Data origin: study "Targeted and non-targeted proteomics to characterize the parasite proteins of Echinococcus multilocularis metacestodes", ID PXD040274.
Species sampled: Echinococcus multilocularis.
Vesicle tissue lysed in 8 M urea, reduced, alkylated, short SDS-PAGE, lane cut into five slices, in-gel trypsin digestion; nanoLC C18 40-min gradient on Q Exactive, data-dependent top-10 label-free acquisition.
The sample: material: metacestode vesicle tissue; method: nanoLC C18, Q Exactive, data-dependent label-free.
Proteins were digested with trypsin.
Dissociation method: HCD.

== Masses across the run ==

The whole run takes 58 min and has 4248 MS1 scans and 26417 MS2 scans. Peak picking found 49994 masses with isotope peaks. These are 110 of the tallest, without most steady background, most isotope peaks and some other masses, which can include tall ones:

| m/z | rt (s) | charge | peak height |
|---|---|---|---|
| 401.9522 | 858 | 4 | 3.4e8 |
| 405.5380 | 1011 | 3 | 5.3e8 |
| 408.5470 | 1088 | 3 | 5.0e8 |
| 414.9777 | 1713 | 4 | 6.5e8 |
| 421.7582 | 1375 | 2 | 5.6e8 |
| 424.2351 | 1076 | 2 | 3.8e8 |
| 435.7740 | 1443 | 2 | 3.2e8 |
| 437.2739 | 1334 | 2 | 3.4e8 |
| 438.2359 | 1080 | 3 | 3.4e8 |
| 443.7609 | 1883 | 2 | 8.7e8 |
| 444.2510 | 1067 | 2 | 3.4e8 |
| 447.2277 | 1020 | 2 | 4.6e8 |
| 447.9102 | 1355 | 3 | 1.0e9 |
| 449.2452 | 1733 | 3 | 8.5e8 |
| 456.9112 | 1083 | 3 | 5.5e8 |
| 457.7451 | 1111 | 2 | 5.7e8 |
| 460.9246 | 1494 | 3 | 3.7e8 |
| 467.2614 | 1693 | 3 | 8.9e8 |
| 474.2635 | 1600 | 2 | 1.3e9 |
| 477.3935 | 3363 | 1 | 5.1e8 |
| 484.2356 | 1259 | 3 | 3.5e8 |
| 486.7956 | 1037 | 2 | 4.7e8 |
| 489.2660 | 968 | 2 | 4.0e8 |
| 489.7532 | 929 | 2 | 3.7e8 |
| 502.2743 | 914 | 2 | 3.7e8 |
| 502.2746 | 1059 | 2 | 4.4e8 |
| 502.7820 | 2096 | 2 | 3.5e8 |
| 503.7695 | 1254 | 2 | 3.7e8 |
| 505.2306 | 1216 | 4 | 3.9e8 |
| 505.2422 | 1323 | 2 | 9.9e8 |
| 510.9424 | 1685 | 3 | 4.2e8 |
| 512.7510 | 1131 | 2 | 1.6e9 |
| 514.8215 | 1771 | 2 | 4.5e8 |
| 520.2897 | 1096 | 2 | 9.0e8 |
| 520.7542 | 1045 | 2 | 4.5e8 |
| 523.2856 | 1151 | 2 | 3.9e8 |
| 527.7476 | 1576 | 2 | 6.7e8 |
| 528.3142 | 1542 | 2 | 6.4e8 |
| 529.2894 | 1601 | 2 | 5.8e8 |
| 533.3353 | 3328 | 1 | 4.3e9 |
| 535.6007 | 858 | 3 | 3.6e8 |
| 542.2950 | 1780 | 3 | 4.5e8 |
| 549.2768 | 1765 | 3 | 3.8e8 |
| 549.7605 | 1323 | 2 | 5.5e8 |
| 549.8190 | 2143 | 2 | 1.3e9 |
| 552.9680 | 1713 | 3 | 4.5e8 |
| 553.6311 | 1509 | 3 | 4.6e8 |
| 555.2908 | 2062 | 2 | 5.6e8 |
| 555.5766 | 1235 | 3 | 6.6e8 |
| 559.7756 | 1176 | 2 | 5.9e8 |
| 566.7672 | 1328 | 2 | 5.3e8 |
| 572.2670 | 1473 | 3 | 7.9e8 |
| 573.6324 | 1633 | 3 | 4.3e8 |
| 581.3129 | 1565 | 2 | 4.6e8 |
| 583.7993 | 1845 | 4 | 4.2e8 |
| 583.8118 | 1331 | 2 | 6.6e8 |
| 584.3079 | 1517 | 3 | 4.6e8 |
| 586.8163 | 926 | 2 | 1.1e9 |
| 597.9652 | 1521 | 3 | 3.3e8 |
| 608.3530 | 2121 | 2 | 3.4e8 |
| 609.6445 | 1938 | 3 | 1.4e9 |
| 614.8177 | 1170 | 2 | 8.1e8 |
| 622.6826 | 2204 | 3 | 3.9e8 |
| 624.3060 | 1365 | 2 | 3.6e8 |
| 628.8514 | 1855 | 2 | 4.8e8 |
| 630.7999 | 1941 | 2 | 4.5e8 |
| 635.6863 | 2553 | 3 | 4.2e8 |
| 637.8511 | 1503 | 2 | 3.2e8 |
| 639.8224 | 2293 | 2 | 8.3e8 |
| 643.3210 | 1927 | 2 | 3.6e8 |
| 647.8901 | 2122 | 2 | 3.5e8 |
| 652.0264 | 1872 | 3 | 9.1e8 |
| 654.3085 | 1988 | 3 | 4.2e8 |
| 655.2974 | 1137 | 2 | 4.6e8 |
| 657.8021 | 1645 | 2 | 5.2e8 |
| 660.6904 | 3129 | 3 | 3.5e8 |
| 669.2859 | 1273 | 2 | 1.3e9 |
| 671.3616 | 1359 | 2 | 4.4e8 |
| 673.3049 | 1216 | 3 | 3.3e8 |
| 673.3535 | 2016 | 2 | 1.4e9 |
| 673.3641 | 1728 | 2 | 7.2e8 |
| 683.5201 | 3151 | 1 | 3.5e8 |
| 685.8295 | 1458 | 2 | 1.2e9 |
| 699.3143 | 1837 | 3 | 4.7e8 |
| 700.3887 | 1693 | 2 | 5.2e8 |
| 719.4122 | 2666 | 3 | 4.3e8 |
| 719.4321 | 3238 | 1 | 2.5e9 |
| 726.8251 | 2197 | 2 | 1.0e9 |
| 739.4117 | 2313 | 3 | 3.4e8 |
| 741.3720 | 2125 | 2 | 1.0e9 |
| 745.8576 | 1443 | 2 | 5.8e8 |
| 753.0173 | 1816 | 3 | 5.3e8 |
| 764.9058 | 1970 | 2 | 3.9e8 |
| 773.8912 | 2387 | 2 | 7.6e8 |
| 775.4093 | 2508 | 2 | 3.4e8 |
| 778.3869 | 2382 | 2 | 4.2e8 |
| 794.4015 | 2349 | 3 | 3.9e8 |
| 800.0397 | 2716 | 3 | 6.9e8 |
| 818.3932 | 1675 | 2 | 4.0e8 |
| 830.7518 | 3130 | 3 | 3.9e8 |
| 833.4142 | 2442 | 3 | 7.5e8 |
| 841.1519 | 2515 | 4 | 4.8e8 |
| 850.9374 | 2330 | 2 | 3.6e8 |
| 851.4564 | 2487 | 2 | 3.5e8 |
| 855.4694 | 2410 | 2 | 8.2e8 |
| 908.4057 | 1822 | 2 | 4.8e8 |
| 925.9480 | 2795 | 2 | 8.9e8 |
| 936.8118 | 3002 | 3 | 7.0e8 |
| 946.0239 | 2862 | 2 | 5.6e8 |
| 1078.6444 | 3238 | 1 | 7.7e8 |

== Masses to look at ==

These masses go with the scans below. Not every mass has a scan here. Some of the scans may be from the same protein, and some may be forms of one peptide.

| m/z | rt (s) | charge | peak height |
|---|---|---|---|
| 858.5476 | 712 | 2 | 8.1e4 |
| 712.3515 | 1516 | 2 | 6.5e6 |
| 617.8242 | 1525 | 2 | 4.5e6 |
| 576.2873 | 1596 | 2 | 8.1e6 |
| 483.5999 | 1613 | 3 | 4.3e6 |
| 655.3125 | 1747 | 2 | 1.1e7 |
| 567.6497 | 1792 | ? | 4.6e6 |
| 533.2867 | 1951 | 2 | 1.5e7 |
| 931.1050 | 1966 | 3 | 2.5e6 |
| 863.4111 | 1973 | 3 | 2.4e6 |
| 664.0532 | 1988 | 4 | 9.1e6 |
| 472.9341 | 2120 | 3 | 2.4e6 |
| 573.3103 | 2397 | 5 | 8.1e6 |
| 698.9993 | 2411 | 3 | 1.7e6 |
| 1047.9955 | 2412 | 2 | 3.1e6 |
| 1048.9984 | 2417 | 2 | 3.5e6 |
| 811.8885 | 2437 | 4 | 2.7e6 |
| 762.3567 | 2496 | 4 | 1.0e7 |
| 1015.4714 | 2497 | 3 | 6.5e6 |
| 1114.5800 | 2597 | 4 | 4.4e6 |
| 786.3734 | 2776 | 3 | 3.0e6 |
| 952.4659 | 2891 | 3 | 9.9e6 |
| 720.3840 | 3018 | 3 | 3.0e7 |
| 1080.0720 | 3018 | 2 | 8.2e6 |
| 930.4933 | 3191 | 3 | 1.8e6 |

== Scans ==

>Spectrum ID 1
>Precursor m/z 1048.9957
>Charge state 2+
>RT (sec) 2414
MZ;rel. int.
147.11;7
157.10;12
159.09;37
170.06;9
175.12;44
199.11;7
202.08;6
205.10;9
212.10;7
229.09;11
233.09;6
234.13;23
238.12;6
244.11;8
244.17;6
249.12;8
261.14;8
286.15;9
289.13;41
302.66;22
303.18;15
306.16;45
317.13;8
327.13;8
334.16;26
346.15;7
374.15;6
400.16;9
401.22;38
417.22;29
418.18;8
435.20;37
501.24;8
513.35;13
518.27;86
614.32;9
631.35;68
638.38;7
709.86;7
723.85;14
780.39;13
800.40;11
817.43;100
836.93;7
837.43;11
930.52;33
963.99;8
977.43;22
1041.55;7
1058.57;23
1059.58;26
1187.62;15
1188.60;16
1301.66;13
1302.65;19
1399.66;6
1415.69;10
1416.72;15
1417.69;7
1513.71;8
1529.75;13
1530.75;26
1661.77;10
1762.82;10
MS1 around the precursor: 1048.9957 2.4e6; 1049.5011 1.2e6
Ion assignments: 175.12 y_1 +R, 303.18 y_2 +Q, 518.27 y_4 +TN, 631.35 y_5 +L, 817.43 y_6 +W, 930.52 y_7 +I, 1058.57 y_8 +Q, 1187.62 y_9 +E, 1301.66 y_10 +N, 1415.69 y_11 +N, 1661.77 y_13 +MN[Deamidated], 1762.82 y_14 +T, 334.16 b_2 +WF, 435.20 b_3 +T, 286.15 y_2-NH3, 501.24 y_4-NH3, 614.32 y_5-NH3, 800.40 y_6-NH3, 1041.55 y_8-NH3, 1513.71 y_12-NH3, 306.16 a_2, 205.10 int(TM-CO), 229.09 int(NN), 233.09 int(TM), 249.12 int(FT), 401.22 int(WLT), 159.09 W immonium, 1059.58 y_8 iso1, 1302.65 y_10 iso1
First choice: WFTMN[Deamidated]NNEQIWLTNQR with an M+1 precursor
Match confidence: weak, 40%
Alternative assignments: WFTMNN[Deamidated]NEQIWLTNQR with an M+1 precursor - very weak, 25%; WFTMNNN[Deamidated]EQIWLTNQR with an M+1 precursor - very weak, 15%; WFTMNNNEQIWLTNQR with an M+2 precursor - very weak, 10%
From: Ectonucleotide pyrophosphatase:phosphodiesterase (EmuJ_001135700, A0A068YFN2)

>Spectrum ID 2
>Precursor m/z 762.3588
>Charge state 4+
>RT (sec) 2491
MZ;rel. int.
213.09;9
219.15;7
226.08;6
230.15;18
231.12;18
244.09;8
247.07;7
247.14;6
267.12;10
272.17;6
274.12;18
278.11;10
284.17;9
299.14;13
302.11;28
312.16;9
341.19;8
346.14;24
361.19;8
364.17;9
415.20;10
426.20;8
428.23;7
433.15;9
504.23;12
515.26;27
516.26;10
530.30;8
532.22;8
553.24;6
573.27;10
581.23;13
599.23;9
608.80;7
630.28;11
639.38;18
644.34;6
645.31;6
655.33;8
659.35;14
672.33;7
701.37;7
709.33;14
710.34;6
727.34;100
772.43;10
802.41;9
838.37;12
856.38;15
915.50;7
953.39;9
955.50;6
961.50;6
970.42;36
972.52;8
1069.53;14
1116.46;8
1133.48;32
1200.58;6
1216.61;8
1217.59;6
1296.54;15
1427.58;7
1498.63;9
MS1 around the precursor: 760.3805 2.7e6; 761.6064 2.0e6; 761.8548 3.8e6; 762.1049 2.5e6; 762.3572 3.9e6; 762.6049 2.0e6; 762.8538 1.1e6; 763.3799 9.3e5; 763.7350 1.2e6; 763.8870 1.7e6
Ion assignments: 284.17 y_2 +HK, 341.19 y_3 +G, 428.23 y_4 +S, 515.26 y_5 +S, 630.28 y_6 +D, 727.34 y_7 +P, 364.17 y_7²⁺, 856.38 y_8 +E, 970.42 y_9 +N, 1133.48 y_10 +Y, 1296.54 y_11 +Y, 1427.58 y_12 +M, 1498.63 y_13 +A, 231.12 b_2 +VM, 346.14 b_3 +D, 532.22 b_4 +W, 645.31 b_5 +I, 709.33 y_7-H2O, 838.37 y_8-H2O, 953.39 y_9-NH3, 1116.46 y_10-NH3, 504.23 a_4, 213.09 int(PD), 219.15 int(FV-CO), 226.08 int(NE-H2O), 230.15 int(TK), 244.09 int(NE), 247.07 int(MD), 247.14 int(FV), 274.12 int(DW-CO), 278.11 int(YN), 302.11 int(DW), 312.16 int(PDV), 361.19 int(VNF), 415.20 int(DWI), 426.20 int(PDVN), 433.15 int(MDW), 573.27 int(PDVNF), 581.23 int(PDSSGH), 672.33 int(PDVNFV)
First choice: VMDWITKPDVNFVAMYYNEPDSSGHK with an M+3 precursor
Match confidence: very strong, 98%
From: Ectonucleotide pyrophosphatase:phosphodiesterase (EmuJ_001135700, A0A068YFN2)

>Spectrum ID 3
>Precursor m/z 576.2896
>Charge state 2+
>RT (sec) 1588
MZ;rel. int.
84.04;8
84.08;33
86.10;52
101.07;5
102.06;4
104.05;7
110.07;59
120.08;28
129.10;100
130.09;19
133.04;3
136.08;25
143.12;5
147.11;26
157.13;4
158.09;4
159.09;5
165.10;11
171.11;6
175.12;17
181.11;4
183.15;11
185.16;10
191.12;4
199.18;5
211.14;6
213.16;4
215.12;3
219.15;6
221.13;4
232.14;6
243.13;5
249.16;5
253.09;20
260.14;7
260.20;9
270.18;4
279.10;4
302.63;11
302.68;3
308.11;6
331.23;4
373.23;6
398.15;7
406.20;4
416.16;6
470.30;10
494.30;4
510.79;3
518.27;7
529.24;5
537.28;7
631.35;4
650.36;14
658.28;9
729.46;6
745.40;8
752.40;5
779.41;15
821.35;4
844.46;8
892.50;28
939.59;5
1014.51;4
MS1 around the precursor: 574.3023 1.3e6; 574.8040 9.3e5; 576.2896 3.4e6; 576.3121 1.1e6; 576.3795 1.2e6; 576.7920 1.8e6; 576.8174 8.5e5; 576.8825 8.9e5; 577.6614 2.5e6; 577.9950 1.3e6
Ion assignments: 147.11 y_1 +K, 260.20 y_2 +L, 331.23 y_3 +A, 494.30 y_4 +Y, 1014.51 y_8, 253.09 b_2 +HD, 416.16 b_3 +Y, 529.24 b_4 +I, 658.28 b_5 +E, 821.35 b_6 +Y, 129.10 y_1-H2O, 130.09 y_1-NH3, 398.15 b_3-H2O, 406.20 int(YIE), 84.04 E-H2O immonium, 84.08 K-NH3 immonium, 86.10 L/I immonium, 102.06 E immonium, 110.07 H immonium, 136.08 Y immonium
First choice: HDYIEYALK
Match confidence: very strong, 99%
From: Ectonucleotide pyrophosphatase:phosphodiesterase (EmuJ_001135700, A0A068YFN2)
Looks chimeric with: MKLELAQYR/2 at m/z 576.32, with 175.12 y_1, 260.14 b_2, 373.23 b_3, 537.28 y_4, 650.36 y_5, 779.41 y_6

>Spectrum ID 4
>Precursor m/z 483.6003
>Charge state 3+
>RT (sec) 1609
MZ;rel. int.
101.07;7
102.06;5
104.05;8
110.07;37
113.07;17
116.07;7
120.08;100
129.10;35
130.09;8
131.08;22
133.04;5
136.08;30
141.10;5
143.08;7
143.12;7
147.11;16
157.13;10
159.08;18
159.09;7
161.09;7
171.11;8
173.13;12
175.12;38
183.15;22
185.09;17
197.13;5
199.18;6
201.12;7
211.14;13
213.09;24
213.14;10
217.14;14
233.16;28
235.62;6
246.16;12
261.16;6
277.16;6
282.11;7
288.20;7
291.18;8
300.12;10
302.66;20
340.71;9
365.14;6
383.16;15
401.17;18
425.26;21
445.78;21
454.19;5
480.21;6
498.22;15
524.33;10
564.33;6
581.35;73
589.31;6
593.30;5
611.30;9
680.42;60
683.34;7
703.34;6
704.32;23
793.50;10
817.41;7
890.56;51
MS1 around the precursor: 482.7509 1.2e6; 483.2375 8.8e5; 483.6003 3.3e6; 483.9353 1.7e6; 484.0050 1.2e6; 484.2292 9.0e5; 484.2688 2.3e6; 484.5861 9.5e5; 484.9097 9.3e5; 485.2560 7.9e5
Ion assignments: 175.12 y_1 +R, 288.20 y_2 +I, 425.26 y_3 +H, 213.14 y_3²⁺, 524.33 y_4 +V, 581.35 y_5 +G, 291.18 y_5²⁺, 680.42 y_6 +V, 340.71 y_6²⁺, 793.50 y_7 +I, 890.56 y_8 +P, 445.78 y_8²⁺, 159.08 b_2 +GT, 564.33 y_5-NH3, 131.08 a_2, 282.11 int(PDS-H2O), 300.12 int(PDS), 401.17 int(TPDS), 498.22 int(PDSTP), 611.30 int(PDSTPI), 110.07 H immonium
First choice: GTPDSTPIVGVHIR
Match confidence: very strong, 99%
From: Alpha 16 fucosyltransferase (EmuJ_000826900, A0A068Y7B6)

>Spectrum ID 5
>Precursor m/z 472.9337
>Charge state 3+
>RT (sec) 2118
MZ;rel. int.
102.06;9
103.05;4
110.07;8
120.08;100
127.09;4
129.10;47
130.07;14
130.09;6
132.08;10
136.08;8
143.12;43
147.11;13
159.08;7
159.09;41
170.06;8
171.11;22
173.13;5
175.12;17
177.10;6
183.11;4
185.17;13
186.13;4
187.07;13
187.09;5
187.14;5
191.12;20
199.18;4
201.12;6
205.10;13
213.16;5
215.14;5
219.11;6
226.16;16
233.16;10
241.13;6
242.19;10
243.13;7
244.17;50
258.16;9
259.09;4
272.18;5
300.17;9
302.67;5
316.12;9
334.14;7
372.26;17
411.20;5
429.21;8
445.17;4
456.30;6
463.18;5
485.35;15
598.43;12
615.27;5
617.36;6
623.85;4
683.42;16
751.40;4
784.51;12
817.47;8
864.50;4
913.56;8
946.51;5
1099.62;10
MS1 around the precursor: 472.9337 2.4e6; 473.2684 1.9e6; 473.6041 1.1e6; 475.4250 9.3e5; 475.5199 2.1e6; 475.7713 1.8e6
Ion assignments: 147.11 y_1 +K, 244.17 y_2 +P, 372.26 y_3 +K, 485.35 y_4 +L, 598.43 y_5 +L, 784.51 y_6 +W, 913.56 y_7 +E, 1099.62 y_9 +GE, 623.85 y_10²⁺ +F, 171.11 b_2 +VA, 129.10 y_1-H2O, 130.09 y_1-NH3, 226.16 y_2-H2O, 300.17 b_3-H2O, 143.12 a_2, 159.08 int(GE-CO), 177.10 int(FG-CO), 187.07 int(GE), 191.12 int(AF-CO), 205.10 int(FG), 219.11 int(AF), 242.19 int(LK), 259.09 int(EE), 334.14 int(FGE), 411.20 int(EWL-H2O), 429.21 int(EWL), 445.17 int(EEW), 463.18 int(FGEE), 102.06 E immonium, 120.08 F immonium, 159.09 W immonium
First choice: VAFGEEWLLKPK
Match confidence: very strong, 99%
From: FERM central domain (EmuJ_000056100, A0A087VX22)

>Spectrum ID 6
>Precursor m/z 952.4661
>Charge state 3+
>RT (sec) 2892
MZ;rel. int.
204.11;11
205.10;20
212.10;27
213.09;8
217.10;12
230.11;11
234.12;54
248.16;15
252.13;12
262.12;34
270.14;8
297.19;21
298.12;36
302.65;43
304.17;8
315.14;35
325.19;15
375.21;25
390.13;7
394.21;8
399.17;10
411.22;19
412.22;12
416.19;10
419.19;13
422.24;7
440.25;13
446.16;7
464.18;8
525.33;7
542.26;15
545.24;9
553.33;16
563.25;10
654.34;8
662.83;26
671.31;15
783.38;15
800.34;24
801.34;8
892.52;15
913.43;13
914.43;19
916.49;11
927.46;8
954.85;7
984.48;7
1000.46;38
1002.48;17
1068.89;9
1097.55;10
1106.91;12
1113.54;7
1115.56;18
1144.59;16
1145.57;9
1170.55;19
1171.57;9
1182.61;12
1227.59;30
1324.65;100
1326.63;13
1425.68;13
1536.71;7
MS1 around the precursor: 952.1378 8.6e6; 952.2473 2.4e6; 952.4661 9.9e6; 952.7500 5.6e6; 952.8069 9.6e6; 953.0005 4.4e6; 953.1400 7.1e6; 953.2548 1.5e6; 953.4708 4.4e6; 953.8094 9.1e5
Ion assignments: 248.16 y_2 +TK, 411.22 y_3 +Y, 542.26 y_4 +M, 671.31 y_5 +E, 800.34 y_6 +E, 913.43 y_7 +L, 1000.46 y_8 +S, 1113.54 y_9 +L, 1170.55 y_10 +G, 1227.59 y_11 +G, 1324.65 y_12 +P, 662.83 y_12²⁺, 1425.68 y_13 +T, 205.10 b_2 +FG, 304.17 b_3 +V, 419.19 b_4 +D, 563.25 b_6 +GS, 1002.48 b_11, 1115.56 b_12 +I, 1536.71 y_14-NH3, 545.24 b_6-H2O, 927.46 b_10-H2O, 984.48 b_11-H2O, 1097.55 b_12-H2O, 212.10 int(PGG), 230.11 int(QT), 252.13 int(PAT-H2O), 270.14 int(PAT), 315.14 int(WQ), 325.19 int(PGGL), 390.13 int(EEM), 412.22 int(PGGLS), 416.19 int(WQT), 440.25 int(PATLG), 553.33 int(PATLGI)
First choice: FGVDGSPATLGIWQTPGGLSLEEMYTK with an M+1 precursor
Match confidence: moderate, 75%
Alternative assignments: FGVDGSPATLGIWQ[Deamidated]TPGGLSLEEMYTK - very weak, 15%
From: Ectonucleotide pyrophosphatase:phosphodiesterase (EmuJ_001135700, A0A068YFN2)

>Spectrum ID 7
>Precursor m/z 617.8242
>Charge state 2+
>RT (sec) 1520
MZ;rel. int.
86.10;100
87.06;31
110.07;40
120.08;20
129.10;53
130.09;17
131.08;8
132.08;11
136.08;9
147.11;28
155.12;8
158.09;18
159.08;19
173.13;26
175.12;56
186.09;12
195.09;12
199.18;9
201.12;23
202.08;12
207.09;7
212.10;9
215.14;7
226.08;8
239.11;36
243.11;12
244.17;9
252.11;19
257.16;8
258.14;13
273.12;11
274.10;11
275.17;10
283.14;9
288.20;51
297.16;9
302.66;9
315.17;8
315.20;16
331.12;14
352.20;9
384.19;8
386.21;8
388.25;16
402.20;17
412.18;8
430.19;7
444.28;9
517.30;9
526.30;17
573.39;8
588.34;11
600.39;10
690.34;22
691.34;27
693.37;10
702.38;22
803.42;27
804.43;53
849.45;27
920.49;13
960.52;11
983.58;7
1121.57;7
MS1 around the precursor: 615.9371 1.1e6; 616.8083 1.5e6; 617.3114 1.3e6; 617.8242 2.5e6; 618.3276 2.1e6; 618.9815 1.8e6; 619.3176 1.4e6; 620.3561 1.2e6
Ion assignments: 147.11 y_1 +K, 275.17 y_2 +Q, 388.25 y_3 +L, 517.30 y_4 +E, 588.34 y_5 +A, 702.38 y_6 +N, 849.45 y_7 +F, 920.49 y_8 +A, 1121.57 y_10 +SN, 201.12 b_2 +LS, 315.17 b_3 +N, 386.21 b_4 +A, 129.10 y_1-H2O, 130.09 y_1-NH3, 257.16 y_2-H2O, 258.14 y_2-NH3, 297.16 b_3-H2O, 173.13 a_2, 273.12 int(SNA), 86.10 L/I immonium, 87.06 N immonium, 120.08 F immonium
First choice: LSNAFNAELQK
Match confidence: very strong, 99%
From: Alpha 16 fucosyltransferase (EmuJ_000826900, A0A068Y7B6)
Looks chimeric with: TGDGVITADDLR/2 at m/z 616.81, with 159.08 b_2, 175.12 y_1, 274.10 b_3, 288.20 y_2, 331.12 b_4, 430.19 b_5, 690.34 y_6, 803.42 y_7

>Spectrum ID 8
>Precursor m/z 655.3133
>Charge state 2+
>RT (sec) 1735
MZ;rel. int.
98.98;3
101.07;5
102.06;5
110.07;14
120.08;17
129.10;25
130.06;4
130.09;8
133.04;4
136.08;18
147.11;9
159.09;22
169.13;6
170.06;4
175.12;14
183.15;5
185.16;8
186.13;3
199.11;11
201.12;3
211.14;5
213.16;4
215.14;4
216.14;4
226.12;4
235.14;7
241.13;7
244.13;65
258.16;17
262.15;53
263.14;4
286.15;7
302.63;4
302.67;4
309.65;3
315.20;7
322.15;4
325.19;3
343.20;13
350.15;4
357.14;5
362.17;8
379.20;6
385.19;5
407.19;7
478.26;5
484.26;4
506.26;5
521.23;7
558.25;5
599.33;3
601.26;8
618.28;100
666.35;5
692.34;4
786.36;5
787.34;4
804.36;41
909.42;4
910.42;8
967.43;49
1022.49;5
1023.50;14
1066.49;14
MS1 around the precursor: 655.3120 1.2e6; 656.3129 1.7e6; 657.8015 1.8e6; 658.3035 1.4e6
Ion assignments: 175.12 y_1 +R, 262.15 y_2 +S, 521.23 y_5 +GSD, 618.28 y_6 +P, 309.65 y_6²⁺, 804.36 y_7 +W, 967.43 y_8 +Y, 1066.49 y_9 +V, 244.13 b_3 +SGV, 343.20 b_4 +V, 506.26 b_5 +Y, 692.34 b_6 +W, 601.26 y_6-NH3, 786.36 y_7-H2O, 226.12 b_3-H2O, 325.19 b_4-H2O, 216.14 a_3, 315.20 a_4, 478.26 a_5, 322.15 int(YW-CO), 350.15 int(YW), 357.14 int(PGSD), 136.08 Y immonium, 159.09 W immonium
First choice: SGVVYWPGSDSR
Match confidence: very strong, 99%
From: Ectonucleotide pyrophosphatase:phosphodiesterase (EmuJ_001135700, A0A068YFN2)

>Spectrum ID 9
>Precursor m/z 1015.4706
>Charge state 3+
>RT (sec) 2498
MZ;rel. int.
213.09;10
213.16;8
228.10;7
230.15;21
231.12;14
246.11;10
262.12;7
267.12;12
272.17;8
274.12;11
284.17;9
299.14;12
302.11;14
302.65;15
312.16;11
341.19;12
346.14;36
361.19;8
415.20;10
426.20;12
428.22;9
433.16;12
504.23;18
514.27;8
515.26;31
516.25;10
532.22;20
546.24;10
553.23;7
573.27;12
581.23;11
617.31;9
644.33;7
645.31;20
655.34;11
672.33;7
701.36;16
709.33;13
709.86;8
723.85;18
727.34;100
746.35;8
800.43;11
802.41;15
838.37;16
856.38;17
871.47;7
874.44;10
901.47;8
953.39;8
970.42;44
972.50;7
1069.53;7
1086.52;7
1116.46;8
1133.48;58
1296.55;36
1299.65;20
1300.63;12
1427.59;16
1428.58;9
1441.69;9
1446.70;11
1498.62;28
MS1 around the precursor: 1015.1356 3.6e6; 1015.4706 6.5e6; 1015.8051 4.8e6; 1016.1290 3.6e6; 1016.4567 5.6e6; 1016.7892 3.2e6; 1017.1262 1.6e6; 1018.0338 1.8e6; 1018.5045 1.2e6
Ion assignments: 284.17 y_2 +HK, 341.19 y_3 +G, 428.22 y_4 +S, 515.26 y_5 +S, 727.34 y_7 +PD, 856.38 y_8 +E, 970.42 y_9 +N, 1133.48 y_10 +Y, 1296.55 y_11 +Y, 1427.59 y_12 +M, 1498.62 y_13 +A, 231.12 b_2 +VM, 346.14 b_3 +D, 532.22 b_4 +W, 645.31 b_5 +I, 746.35 b_6 +T, 874.44 b_7 +K, 1086.52 b_9 +PD, 1299.65 b_11 +VN, 1446.70 b_12 +F, 723.85 b_12²⁺, 709.33 y_7-H2O, 838.37 y_8-H2O, 953.39 y_9-NH3, 1116.46 y_10-NH3, 504.23 a_4, 617.31 a_5, 213.09 int(PD), 230.15 int(TK), 262.12 int(NF), 274.12 int(DW-CO), 302.11 int(DW), 312.16 int(PDV), 361.19 int(VNF), 415.20 int(DWI), 426.20 int(PDVN), 433.16 int(MDW), 546.24 int(MDWI), 581.23 int(PDSSGH), 672.33 int(PDVNFV)
First choice: VMDWITKPDVNFVAMYYNEPDSSGHK with an M+1 precursor
Match confidence: very strong, 99%
From: Ectonucleotide pyrophosphatase:phosphodiesterase (EmuJ_001135700, A0A068YFN2)

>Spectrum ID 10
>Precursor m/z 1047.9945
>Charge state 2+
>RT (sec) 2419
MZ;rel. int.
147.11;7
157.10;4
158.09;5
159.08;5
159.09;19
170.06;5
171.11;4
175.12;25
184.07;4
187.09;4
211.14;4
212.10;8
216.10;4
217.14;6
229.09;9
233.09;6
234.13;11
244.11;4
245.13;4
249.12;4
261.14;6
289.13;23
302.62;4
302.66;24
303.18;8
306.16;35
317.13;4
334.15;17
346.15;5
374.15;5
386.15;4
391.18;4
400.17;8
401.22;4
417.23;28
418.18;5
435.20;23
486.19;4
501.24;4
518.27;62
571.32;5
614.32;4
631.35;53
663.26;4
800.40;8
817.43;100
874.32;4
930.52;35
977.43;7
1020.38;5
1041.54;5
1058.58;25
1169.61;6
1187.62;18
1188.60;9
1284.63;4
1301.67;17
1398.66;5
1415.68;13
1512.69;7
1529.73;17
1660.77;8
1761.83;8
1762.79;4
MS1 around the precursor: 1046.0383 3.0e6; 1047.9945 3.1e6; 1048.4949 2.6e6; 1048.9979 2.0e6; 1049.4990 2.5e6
Ion assignments: 175.12 y_1 +R, 303.18 y_2 +Q, 417.23 y_3 +N, 518.27 y_4 +T, 631.35 y_5 +L, 817.43 y_6 +W, 930.52 y_7 +I, 1058.58 y_8 +Q, 1187.62 y_9 +E, 1301.67 y_10 +N, 1415.68 y_11 +N, 1529.73 y_12 +N, 1660.77 y_13 +M, 1761.83 y_14 +T, 334.15 b_2 +WF, 435.20 b_3 +T, 158.09 y_1-NH3, 501.24 y_4-NH3, 614.32 y_5-NH3, 800.40 y_6-NH3, 1041.54 y_8-NH3, 1169.61 y_9-H2O, 1284.63 y_10-NH3, 1398.66 y_11-NH3, 1512.69 y_12-NH3, 663.26 b_5-NH3, 1020.38 b_8-NH3, 306.16 a_2, 216.10 int(TN), 229.09 int(NN), 233.09 int(TM), 249.12 int(FT), 401.22 int(WLT), 486.19 int(NNEQ), 159.09 W immonium
First choice: WFTMNNNEQIWLTNQR
Match confidence: very strong, 99%
From: Ectonucleotide pyrophosphatase:phosphodiesterase (EmuJ_001135700, A0A068YFN2)

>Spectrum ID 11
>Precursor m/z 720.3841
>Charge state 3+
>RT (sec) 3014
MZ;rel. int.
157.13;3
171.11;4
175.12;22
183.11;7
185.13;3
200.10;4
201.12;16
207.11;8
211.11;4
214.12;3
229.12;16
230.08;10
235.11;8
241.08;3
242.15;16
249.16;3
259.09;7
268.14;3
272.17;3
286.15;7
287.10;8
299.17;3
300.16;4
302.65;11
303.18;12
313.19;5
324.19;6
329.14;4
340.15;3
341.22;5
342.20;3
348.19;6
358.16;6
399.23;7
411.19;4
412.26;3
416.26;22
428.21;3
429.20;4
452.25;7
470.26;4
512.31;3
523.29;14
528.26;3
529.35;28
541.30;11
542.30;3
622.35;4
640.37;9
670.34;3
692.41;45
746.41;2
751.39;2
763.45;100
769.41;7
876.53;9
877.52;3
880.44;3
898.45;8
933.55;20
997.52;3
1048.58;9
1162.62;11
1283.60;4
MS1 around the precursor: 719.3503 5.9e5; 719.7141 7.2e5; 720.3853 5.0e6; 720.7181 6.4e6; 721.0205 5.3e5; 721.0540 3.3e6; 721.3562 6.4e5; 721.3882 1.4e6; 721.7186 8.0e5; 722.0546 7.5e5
Ion assignments: 175.12 y_1 +R, 303.18 y_2 +Q, 416.26 y_3 +L, 529.35 y_4 +L, 692.41 y_5 +Y, 763.45 y_6 +A, 876.53 y_7 +I, 933.55 y_8 +G, 1048.58 y_9 +D, 1162.62 y_10 +N, 229.12 b_2 +EV, 342.20 b_3 +L, 470.26 b_4 +Q, 541.30 b_5 +A, 640.37 b_6 +V, 769.41 b_7 +E, 898.45 b_8 +E, 997.52 b_9 +V, 1283.60 b_12 +NDG, 286.15 y_2-NH3, 399.23 y_3-NH3, 512.31 y_4-NH3, 746.41 y_6-NH3, 211.11 b_2-H2O, 324.19 b_3-H2O, 452.25 b_4-H2O, 523.29 b_5-H2O, 622.35 b_6-H2O, 751.39 b_7-H2O, 880.44 b_8-H2O, 201.12 a_2, 157.13 int(IA-CO), 171.11 int(AV), 185.13 int(IA), 200.10 int(QA), 207.11 int(AY-CO), 214.12 int(VN), 230.08 int(ND), 235.11 int(AY), 241.08 int(EE-H2O), 242.15 int(LQ), 259.09 int(EE), 287.10 int(NDG), 299.17 int(QAV), 300.16 int(AVE), 313.19 int(LQA), 329.14 int(VND), 340.15 int(VEE-H2O), 341.22 int(VLQ), 348.19 int(IAY), 358.16 int(VEE), 412.26 int(VLQA), 428.21 int(QAVE), 429.20 int(AVEE)
First choice: EVLQAVEEVNDGIAYLLQR
Match confidence: very strong, 99%
From: Ectonucleotide pyrophosphatase:phosphodiesterase (EmuJ_001135700, A0A068YFN2)

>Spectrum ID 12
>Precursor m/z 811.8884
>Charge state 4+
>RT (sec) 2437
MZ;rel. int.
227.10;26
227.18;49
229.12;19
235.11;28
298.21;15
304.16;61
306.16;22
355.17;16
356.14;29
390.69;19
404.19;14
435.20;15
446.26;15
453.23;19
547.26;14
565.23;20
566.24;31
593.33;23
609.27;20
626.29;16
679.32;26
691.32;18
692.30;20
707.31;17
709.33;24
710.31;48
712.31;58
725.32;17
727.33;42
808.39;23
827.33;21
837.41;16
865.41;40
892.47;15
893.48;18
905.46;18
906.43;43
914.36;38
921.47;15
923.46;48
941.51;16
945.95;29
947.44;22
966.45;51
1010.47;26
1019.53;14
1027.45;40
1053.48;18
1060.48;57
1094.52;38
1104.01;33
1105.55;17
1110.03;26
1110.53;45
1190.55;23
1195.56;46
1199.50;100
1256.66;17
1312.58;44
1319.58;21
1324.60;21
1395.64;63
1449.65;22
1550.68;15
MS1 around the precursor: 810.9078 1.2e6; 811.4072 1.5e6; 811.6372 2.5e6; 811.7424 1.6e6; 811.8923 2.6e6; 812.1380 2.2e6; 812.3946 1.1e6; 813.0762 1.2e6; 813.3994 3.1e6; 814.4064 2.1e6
Ion assignments: 304.16 y_2 +ER, 565.23 y_4 +C[Carbamidomethyl]T, 712.31 y_5 +F, 827.33 y_6 +D, 914.36 y_7 +S, 1027.45 y_8 +L, 1199.50 y_10 +GD, 1312.58 y_11 +L, 1449.65 y_12 +H, 725.32 y_12²⁺, 1550.68 y_13 +T, 947.44 y_16²⁺ +ELT, 1060.48 y_18²⁺ +PE, 707.31 y_18³⁺, 1104.01 y_19²⁺ +S, 626.29 b_6, 727.33 b_7 +T, 923.46 b_9 +PV, 609.27 b_6-NH3, 709.33 b_7-H2O, 710.31 b_7-NH3, 355.17 b_7-H2O²⁺, 404.19 b_8-NH3²⁺, 905.46 b_9-H2O, 906.43 b_9-NH3, 453.23 b_9-H2O²⁺, 1019.53 b_10-NH3, 1105.55 b_11-H2O, 227.10 int(PE), 229.12 int(DL), 356.14 int(PEE), 566.24 y_4 iso1
First choice: QSTTHATPVLSPEELTTHLGDLSDFC[Carbamidomethyl]TER with an M+2 precursor
Match confidence: very strong, 99%
From: FERM central domain (EmuJ_000056100, A0A087VX22)

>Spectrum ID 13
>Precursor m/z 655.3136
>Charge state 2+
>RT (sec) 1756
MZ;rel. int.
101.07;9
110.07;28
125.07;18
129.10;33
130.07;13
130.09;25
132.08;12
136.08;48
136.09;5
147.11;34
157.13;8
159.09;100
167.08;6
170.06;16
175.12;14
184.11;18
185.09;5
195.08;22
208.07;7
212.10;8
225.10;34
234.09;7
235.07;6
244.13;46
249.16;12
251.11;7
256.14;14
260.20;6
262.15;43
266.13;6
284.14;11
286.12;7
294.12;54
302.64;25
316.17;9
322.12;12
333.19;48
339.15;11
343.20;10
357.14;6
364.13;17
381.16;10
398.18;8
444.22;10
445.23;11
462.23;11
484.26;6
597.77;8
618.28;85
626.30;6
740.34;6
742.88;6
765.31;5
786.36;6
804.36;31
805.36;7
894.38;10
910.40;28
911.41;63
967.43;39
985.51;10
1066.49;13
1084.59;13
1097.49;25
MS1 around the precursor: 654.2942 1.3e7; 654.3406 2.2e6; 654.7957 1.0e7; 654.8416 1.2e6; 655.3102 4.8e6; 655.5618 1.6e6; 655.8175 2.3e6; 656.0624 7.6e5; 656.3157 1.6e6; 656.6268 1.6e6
The same precursor as scan 8 and at about the same time. The peaks in common include that scan's b_3, b_4, y_1, y_2, y_6, y_7, y_8 and y_9.
Ion assignments: 175.12 y_1 +R, 262.15 y_2 +S, 618.28 y_6, 804.36 y_7 +W, 967.43 y_8 +Y, 1066.49 y_9 +V, 244.13 b_3 +SGV, 343.20 b_4 +V, 786.36 y_7-H2O, 357.14 int(PGSD), 136.08 Y immonium, 159.09 W immonium
First choice: SGVVYWPGSDSR
Match confidence: very strong, 99%
From: Ectonucleotide pyrophosphatase:phosphodiesterase (EmuJ_001135700, A0A068YFN2)

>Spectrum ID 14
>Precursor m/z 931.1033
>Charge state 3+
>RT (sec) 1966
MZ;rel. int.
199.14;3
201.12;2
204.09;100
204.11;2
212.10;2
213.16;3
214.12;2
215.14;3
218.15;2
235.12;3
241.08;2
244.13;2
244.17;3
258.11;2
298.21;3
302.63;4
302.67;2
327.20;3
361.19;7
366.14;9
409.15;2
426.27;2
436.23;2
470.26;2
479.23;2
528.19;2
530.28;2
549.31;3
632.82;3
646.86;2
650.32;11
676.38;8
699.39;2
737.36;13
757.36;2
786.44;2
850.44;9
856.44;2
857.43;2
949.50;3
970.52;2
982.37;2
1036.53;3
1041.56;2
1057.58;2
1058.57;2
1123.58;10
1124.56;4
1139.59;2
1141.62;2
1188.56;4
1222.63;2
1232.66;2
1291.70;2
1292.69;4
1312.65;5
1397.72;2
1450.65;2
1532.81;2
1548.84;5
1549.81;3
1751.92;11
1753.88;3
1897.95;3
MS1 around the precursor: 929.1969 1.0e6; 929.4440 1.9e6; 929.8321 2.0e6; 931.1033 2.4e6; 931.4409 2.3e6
Ion assignments: 650.32 y_5, 737.36 y_6 +S, 850.44 y_7 +L, 949.50 y_8 +V, 1036.53 y_9 +S, 1123.58 y_10 +S, 1222.63 y_11 +V, 213.16 b_2 +IV, 327.20 b_3 +N, 426.27 b_4 +V, 699.39 b_7 +SSV, 204.09 HexNAc, 366.14 HexHexNAc, 528.19 Hex2HexNAc, 1548.84 Y0, 1751.92 Y1, 1897.95 Y1+Fuc, 201.12 int(LS), 214.12 int(VN)
First choice: IVN[Glycan:HexNAc3Hex3Fuc1]VSSVLSPSQYR with an M+1 precursor
Match confidence: strong, 90%
From: Ectonucleotide pyrophosphatase:phosphodiesterase (EmuJ_001135700, A0A068YFN2)

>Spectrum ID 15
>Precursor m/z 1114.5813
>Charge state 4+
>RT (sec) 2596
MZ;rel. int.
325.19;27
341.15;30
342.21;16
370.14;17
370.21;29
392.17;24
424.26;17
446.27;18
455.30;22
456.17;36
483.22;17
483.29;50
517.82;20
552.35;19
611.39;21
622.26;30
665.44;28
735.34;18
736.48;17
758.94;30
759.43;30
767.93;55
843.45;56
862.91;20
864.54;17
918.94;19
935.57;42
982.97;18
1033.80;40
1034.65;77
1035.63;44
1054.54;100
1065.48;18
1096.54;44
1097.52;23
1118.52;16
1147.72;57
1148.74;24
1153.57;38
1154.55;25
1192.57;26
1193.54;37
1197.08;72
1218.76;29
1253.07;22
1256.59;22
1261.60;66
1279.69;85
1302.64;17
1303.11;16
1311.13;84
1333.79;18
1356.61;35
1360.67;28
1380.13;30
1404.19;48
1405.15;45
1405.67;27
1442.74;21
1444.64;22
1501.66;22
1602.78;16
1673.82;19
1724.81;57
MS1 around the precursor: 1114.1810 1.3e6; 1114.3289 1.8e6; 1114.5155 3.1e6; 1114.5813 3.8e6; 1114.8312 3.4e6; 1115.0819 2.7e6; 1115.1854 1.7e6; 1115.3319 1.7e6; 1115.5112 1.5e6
Ion assignments: nothing assigned
First choice: not identified
Some peaks fit a peptide that may have been co-isolated: AGLPNEDMEFVQFHPTGIYGAGC[Carbamidomethyl]LITEGC[Carbamidomethyl]R/3 at m/z 1113.85, with 392.17 y_3, 622.26 y_5, 1065.48 y_9, 1193.54 y_11, 1356.61 y_12, 1724.81 y_16

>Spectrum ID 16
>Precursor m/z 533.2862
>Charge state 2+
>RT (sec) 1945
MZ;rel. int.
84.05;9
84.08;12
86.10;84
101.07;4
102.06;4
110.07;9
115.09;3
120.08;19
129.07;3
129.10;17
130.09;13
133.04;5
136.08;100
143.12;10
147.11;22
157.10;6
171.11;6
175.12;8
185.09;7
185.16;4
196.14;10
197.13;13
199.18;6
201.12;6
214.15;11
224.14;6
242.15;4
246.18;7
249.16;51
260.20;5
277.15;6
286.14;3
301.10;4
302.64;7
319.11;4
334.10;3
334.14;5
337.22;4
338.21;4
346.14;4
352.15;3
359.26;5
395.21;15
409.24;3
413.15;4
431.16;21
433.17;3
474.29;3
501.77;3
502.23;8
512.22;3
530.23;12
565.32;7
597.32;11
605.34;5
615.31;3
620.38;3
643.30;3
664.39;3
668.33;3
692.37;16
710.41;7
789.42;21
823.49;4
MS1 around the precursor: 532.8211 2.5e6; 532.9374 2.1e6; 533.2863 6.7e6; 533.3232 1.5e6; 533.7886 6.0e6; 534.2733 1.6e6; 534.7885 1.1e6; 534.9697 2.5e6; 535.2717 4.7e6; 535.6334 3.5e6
Ion assignments: 147.11 y_1 +K, 260.20 y_2 +L, 359.26 y_3 +V, 474.29 y_4 +D, 605.34 y_5 +M, 692.37 y_6 +S, 789.42 y_7 +P, 395.21 y_7²⁺, 277.15 b_2 +YL, 129.10 y_1-H2O, 130.09 y_1-NH3, 249.16 a_2, 157.10 int(PS-CO), 185.09 int(PS), 346.14 int(MDV), 431.16 int(PSMD), 433.17 int(SMDV), 530.23 int(PSMDV), 84.08 K-NH3 immonium, 86.10 L/I immonium, 136.08 Y immonium
First choice: YLPSMDVLK
Match confidence: very strong, 99%
From: Ectonucleotide pyrophosphatase:phosphodiesterase (EmuJ_001135700, A0A068YFN2)

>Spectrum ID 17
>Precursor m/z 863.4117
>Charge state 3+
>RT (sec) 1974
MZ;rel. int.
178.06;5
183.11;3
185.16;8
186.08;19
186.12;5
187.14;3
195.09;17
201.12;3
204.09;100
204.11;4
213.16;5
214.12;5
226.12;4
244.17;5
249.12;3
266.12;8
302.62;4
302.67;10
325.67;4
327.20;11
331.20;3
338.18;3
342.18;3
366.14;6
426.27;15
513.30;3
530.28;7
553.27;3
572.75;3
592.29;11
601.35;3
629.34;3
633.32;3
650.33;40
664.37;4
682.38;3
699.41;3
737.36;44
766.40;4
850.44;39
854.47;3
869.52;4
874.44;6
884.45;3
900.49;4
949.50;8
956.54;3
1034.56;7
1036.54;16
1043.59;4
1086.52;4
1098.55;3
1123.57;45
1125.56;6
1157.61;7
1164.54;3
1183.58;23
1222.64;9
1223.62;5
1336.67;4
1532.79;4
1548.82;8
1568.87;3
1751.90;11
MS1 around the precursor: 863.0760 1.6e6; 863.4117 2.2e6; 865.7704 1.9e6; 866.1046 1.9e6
Ion assignments: nothing assigned
First choice: unassigned

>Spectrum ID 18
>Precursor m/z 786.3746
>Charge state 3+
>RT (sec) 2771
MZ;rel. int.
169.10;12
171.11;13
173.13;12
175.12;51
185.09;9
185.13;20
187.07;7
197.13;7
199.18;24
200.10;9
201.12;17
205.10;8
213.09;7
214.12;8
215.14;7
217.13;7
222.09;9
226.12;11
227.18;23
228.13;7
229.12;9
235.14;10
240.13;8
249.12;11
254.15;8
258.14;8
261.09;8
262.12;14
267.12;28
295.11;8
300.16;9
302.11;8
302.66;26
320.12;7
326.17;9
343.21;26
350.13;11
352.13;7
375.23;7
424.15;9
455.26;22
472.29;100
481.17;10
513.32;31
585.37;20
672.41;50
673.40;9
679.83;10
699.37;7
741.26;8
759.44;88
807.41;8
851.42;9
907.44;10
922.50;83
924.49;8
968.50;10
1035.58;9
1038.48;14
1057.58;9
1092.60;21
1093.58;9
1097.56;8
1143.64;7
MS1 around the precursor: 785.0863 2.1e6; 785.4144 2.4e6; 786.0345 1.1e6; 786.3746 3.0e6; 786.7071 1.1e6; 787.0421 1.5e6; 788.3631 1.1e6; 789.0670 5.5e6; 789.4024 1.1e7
Ion assignments: 175.12 y_1 +R, 375.23 y_3 +SI, 472.29 y_4 +P, 585.37 y_5 +L, 672.41 y_6 +S, 759.44 y_7 +S, 922.50 y_8 +Y, 1035.58 y_9 +L, 1092.60 y_10 +G, 295.11 b_2 +MY, 352.13 b_3 +G, 481.17 b_4 +E, 741.26 b_6 +ME, 455.26 y_4-NH3, 228.13 y_4-NH3²⁺, 267.12 a_2, 171.11 int(GL), 173.13 int(SL-CO), 185.09 int(PS), 187.07 int(GE), 201.12 int(SL), 205.10 int(FG), 214.12 int(VN), 261.09 int(EM), 262.12 int(NF), 350.13 int(YGE), 424.15 int(MEY)
First choice: MYGEMEYVNFGLYSSLPSIR with an M+1 precursor
Match confidence: very strong, 98%
From: Ectonucleotide pyrophosphatase:phosphodiesterase (EmuJ_001135700, A0A068YFN2)

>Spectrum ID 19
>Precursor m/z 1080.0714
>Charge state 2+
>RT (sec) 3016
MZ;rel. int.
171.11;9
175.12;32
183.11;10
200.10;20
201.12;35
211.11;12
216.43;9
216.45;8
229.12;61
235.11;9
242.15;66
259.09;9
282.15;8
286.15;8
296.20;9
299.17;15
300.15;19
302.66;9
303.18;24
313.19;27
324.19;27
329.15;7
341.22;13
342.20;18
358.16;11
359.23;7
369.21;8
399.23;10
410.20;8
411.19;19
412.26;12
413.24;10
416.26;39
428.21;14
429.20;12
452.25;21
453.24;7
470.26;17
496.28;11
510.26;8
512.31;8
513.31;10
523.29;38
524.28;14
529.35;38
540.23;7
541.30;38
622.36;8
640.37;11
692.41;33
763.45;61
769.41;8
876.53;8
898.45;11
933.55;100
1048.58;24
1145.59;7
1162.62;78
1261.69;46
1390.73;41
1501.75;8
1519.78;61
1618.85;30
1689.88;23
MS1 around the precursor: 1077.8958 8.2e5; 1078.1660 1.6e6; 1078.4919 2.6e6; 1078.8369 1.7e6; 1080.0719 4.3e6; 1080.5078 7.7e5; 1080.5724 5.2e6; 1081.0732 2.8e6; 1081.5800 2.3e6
The same neutral mass as scan 11, at another charge and at about the same time. Recurring here: scan 11's y_3, y_4, y_5, y_6, y_7, y_8, y_9 and y_10.
Ion assignments: 175.12 y_1 +R, 303.18 y_2 +Q, 416.26 y_3 +L, 529.35 y_4 +L, 692.41 y_5 +Y, 763.45 y_6 +A, 876.53 y_7 +I, 933.55 y_8 +G, 1048.58 y_9 +D, 1162.62 y_10 +N, 1261.69 y_11 +V, 1390.73 y_12 +E, 1519.78 y_13 +E, 1618.85 y_14 +V, 1689.88 y_15 +A, 229.12 b_2 +EV, 342.20 b_3 +L, 470.26 b_4 +Q, 541.30 b_5 +A, 640.37 b_6 +V, 769.41 b_7 +E, 898.45 b_8 +E, 286.15 y_2-NH3, 1145.59 y_10-NH3, 1501.75 y_13-H2O, 211.11 b_2-H2O, 324.19 b_3-H2O, 452.25 b_4-H2O, 523.29 b_5-H2O, 622.36 b_6-H2O, 201.12 a_2, 513.31 a_5, 171.11 int(AV), 200.10 int(QA), 235.11 int(AY), 242.15 int(LQ), 259.09 int(EE), 282.15 int(AVE-H2O), 299.17 int(QAV), 300.15 int(AVE), 313.19 int(LQA), 329.15 int(VND), 341.22 int(VLQ), 358.16 int(VEE), 412.26 int(VLQA), 428.21 int(QAVE), 429.20 int(AVEE)
First choice: EVLQAVEEVNDGIAYLLQR
Match confidence: very strong, 99%
From: Ectonucleotide pyrophosphatase:phosphodiesterase (EmuJ_001135700, A0A068YFN2)

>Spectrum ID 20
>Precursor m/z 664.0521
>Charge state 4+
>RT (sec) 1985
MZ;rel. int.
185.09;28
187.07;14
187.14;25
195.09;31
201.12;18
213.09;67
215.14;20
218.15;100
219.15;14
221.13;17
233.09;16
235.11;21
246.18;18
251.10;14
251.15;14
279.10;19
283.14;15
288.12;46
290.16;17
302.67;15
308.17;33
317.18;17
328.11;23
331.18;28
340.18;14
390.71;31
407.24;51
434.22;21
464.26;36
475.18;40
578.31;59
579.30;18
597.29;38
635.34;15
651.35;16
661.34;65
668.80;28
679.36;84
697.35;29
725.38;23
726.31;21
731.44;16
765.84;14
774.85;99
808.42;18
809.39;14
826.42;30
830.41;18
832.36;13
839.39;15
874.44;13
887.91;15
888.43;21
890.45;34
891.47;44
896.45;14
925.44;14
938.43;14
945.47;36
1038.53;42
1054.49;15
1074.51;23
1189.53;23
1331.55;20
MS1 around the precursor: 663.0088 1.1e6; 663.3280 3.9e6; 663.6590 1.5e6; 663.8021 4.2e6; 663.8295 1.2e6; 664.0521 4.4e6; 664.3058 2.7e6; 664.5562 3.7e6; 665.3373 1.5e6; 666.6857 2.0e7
Ion assignments: 218.15 y_2 +AK, 434.22 y_4 +TD, 597.29 y_5 +Y, 725.38 y_6 +K, 888.43 y_7 +Y, 945.47 y_8 +G, 1074.51 y_9 +E, 1189.53 y_10 +D, 668.80 y_11²⁺ +F, 726.31 y_12²⁺ +D, 774.85 y_13²⁺ +P, 832.36 y_14²⁺ +D, 195.09 b_2 +HG, 308.17 b_3 +L, 407.24 b_4 +V, 464.26 b_5 +G, 578.31 b_6 +N, 679.36 b_7 +T, 340.18 b_7²⁺, 826.42 b_8 +F, 201.12 y_2-NH3, 765.84 y_13-H2O²⁺, 290.16 b_3-H2O, 661.34 b_7-H2O, 331.18 b_7-H2O²⁺, 809.39 b_8-NH3, 651.35 a_7, 185.09 int(DP-CO), 187.07 int(EG), 213.09 int(DP), 251.10 int(YD-CO), 279.10 int(YD), 288.12 int(TDA), 328.11 int(DPD), 475.18 int(DPDF)
First choice: HGLVGNTFYDPDFDEGYKYTDAK with an M+1 precursor
Match confidence: very strong, 99%
From: Ectonucleotide pyrophosphatase:phosphodiesterase (EmuJ_001135700, A0A068YFN2)

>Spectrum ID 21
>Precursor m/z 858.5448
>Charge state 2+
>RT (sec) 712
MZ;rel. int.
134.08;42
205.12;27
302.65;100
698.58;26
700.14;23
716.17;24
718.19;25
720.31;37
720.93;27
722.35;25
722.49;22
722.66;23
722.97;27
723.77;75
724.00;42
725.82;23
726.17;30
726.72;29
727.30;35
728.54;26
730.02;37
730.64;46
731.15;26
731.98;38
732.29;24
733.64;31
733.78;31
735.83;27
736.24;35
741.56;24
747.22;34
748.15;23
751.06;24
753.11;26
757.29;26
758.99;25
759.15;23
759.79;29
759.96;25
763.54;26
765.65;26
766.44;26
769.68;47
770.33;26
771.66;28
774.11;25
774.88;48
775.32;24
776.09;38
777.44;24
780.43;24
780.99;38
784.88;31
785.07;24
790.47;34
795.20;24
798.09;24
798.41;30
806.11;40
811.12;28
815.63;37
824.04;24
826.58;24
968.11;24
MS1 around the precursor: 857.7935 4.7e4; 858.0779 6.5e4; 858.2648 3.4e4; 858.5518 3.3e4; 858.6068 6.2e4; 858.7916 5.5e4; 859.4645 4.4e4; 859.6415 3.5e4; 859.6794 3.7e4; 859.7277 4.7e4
Ion assignments: nothing assigned
First choice: no reliable match

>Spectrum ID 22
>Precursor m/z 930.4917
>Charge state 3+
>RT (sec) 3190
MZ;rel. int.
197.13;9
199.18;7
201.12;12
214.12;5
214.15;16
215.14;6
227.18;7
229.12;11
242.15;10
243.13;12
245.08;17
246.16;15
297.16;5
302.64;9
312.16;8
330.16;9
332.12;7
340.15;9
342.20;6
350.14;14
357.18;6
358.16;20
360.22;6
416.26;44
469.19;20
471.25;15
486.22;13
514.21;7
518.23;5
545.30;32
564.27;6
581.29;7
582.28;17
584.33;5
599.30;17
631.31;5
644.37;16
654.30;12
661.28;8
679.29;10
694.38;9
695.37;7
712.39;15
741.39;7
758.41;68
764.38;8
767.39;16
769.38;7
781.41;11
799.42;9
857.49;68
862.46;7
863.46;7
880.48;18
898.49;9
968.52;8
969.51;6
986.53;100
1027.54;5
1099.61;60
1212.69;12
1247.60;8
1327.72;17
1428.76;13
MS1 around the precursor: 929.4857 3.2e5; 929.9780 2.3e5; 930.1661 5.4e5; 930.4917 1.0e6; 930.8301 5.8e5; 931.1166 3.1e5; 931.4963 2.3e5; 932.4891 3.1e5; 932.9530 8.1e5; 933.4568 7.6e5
Ion assignments: 246.16 y_2 +AR, 416.26 y_4 +GL, 545.30 y_5 +E, 644.37 y_6 +V, 758.41 y_7 +N, 857.49 y_8 +V, 986.53 y_9 +E, 1099.61 y_10 +L, 1212.69 y_11 +L, 1327.72 y_12 +D, 1428.76 y_13 +T, 242.15 b_2 +QI, 357.18 b_3 +D, 486.22 b_4 +E, 599.30 b_5 +L, 712.39 b_6 +L, 799.42 b_7 +S, 898.49 b_8 +V, 1247.60 b_11 +FSD, 741.39 y_7-NH3, 968.52 y_9-H2O, 969.51 y_9-NH3, 863.46 y_16-H2O²⁺, 340.15 b_3-NH3, 469.19 b_4-NH3, 581.29 b_5-H2O, 582.28 b_5-NH3, 694.38 b_6-H2O, 695.37 b_6-NH3, 781.41 b_7-H2O, 880.48 b_8-H2O, 1027.54 b_9-H2O, 214.15 a_2, 197.13 int(LT-H2O), 199.18 int(LL-CO), 201.12 int(LS), 214.12 int(VN), 215.14 int(LT), 227.18 int(LL), 229.12 int(ID), 243.13 int(EL), 245.08 int(DE), 312.16 int(DLT-H2O), 330.16 int(DLT), 332.12 int(FSD-H2O), 342.20 int(DLL), 350.14 int(FSD), 358.16 int(IDE), 471.25 int(IDEL)
First choice: QIDELLSVFSDLTDLLEVNVEGLAR with an M+1 precursor
Match confidence: very strong, 99%
From: Alpha 16 fucosyltransferase (EmuJ_000826900, A0A068Y7B6)

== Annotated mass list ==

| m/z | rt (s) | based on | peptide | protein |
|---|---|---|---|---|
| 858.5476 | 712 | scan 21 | unknown | - |
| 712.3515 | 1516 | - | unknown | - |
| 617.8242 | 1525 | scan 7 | LSNAFNAELQK | Alpha 16 fucosyltransferase (A0A068Y7B6) |
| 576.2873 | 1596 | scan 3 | HDYIEYALK | Ectonucleotide pyrophosphatase:phosphodiesterase (A0A068YFN2) |
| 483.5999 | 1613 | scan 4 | GTPDSTPIVGVHIR | Alpha 16 fucosyltransferase (A0A068Y7B6) |
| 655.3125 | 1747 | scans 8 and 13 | SGVVYWPGSDSR | Ectonucleotide pyrophosphatase:phosphodiesterase (A0A068YFN2) |
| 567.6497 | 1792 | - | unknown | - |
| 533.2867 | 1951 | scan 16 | YLPSMDVLK | Ectonucleotide pyrophosphatase:phosphodiesterase (A0A068YFN2) |
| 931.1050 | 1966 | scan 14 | IVN[Glycan:HexNAc3Hex3Fuc1]VSSVLSPSQYR with an M+1 precursor | Ectonucleotide pyrophosphatase:phosphodiesterase (A0A068YFN2) |
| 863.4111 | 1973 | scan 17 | unknown | - |
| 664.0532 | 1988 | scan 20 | HGLVGNTFYDPDFDEGYKYTDAK with an M+1 precursor | Ectonucleotide pyrophosphatase:phosphodiesterase (A0A068YFN2) |
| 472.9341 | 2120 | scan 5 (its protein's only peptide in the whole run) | VAFGEEWLLKPK | FERM central domain (A0A087VX22) (rests on one peptide) |
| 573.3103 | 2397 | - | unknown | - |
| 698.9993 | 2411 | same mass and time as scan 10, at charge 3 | WFTMNNNEQIWLTNQR | Ectonucleotide pyrophosphatase:phosphodiesterase (A0A068YFN2) |
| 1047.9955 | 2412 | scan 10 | WFTMNNNEQIWLTNQR | Ectonucleotide pyrophosphatase:phosphodiesterase (A0A068YFN2) |
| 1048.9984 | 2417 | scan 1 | WFTMN[Deamidated]NNEQIWLTNQR with an M+1 precursor (uncertain) | Ectonucleotide pyrophosphatase:phosphodiesterase (A0A068YFN2) |
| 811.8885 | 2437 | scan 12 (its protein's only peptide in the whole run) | QSTTHATPVLSPEELTTHLGDLSDFC[Carbamidomethyl]TER with an M+2 precursor | FERM central domain (A0A087VX22) (rests on one peptide) |
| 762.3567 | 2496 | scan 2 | VMDWITKPDVNFVAMYYNEPDSSGHK with an M+3 precursor | Ectonucleotide pyrophosphatase:phosphodiesterase (A0A068YFN2) |
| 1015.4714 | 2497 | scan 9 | VMDWITKPDVNFVAMYYNEPDSSGHK with an M+1 precursor | Ectonucleotide pyrophosphatase:phosphodiesterase (A0A068YFN2) |
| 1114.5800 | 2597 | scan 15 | unknown | - |
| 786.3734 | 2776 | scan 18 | MYGEMEYVNFGLYSSLPSIR with an M+1 precursor | Ectonucleotide pyrophosphatase:phosphodiesterase (A0A068YFN2) |
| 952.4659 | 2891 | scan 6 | FGVDGSPATLGIWQTPGGLSLEEMYTK with an M+1 precursor (uncertain) | Ectonucleotide pyrophosphatase:phosphodiesterase (A0A068YFN2) |
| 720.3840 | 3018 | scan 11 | EVLQAVEEVNDGIAYLLQR | Ectonucleotide pyrophosphatase:phosphodiesterase (A0A068YFN2) |
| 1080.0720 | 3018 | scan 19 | EVLQAVEEVNDGIAYLLQR | Ectonucleotide pyrophosphatase:phosphodiesterase (A0A068YFN2) |
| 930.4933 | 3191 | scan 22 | QIDELLSVFSDLTDLLEVNVEGLAR with an M+1 precursor | Alpha 16 fucosyltransferase (A0A068Y7B6) |

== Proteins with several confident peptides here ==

- Scans 1, 2, 3, 6, 8, 9, 10, 11, 13, 14, 16, 18, 19 and 20: 10 peptides of Ectonucleotide pyrophosphatase:phosphodiesterase (EmuJ_001135700, A0A068YFN2). These scans cover residues 52-60, 105-127, 134-149, 154-185, 191-216, 223-241, 270-310 and 429-437 of its 476 residues.
- Scans 4, 7 and 22: 3 peptides of Alpha 16 fucosyltransferase (EmuJ_000826900, A0A068Y7B6). These scans cover residues 95-119, 134-144 and 304-317 of its 552 residues.
- Scans 5 and 12: 2 peptides of FERM central domain (EmuJ_000056100, A0A087VX22). These scans cover residues 306-317 and 690-718 of its 890 residues.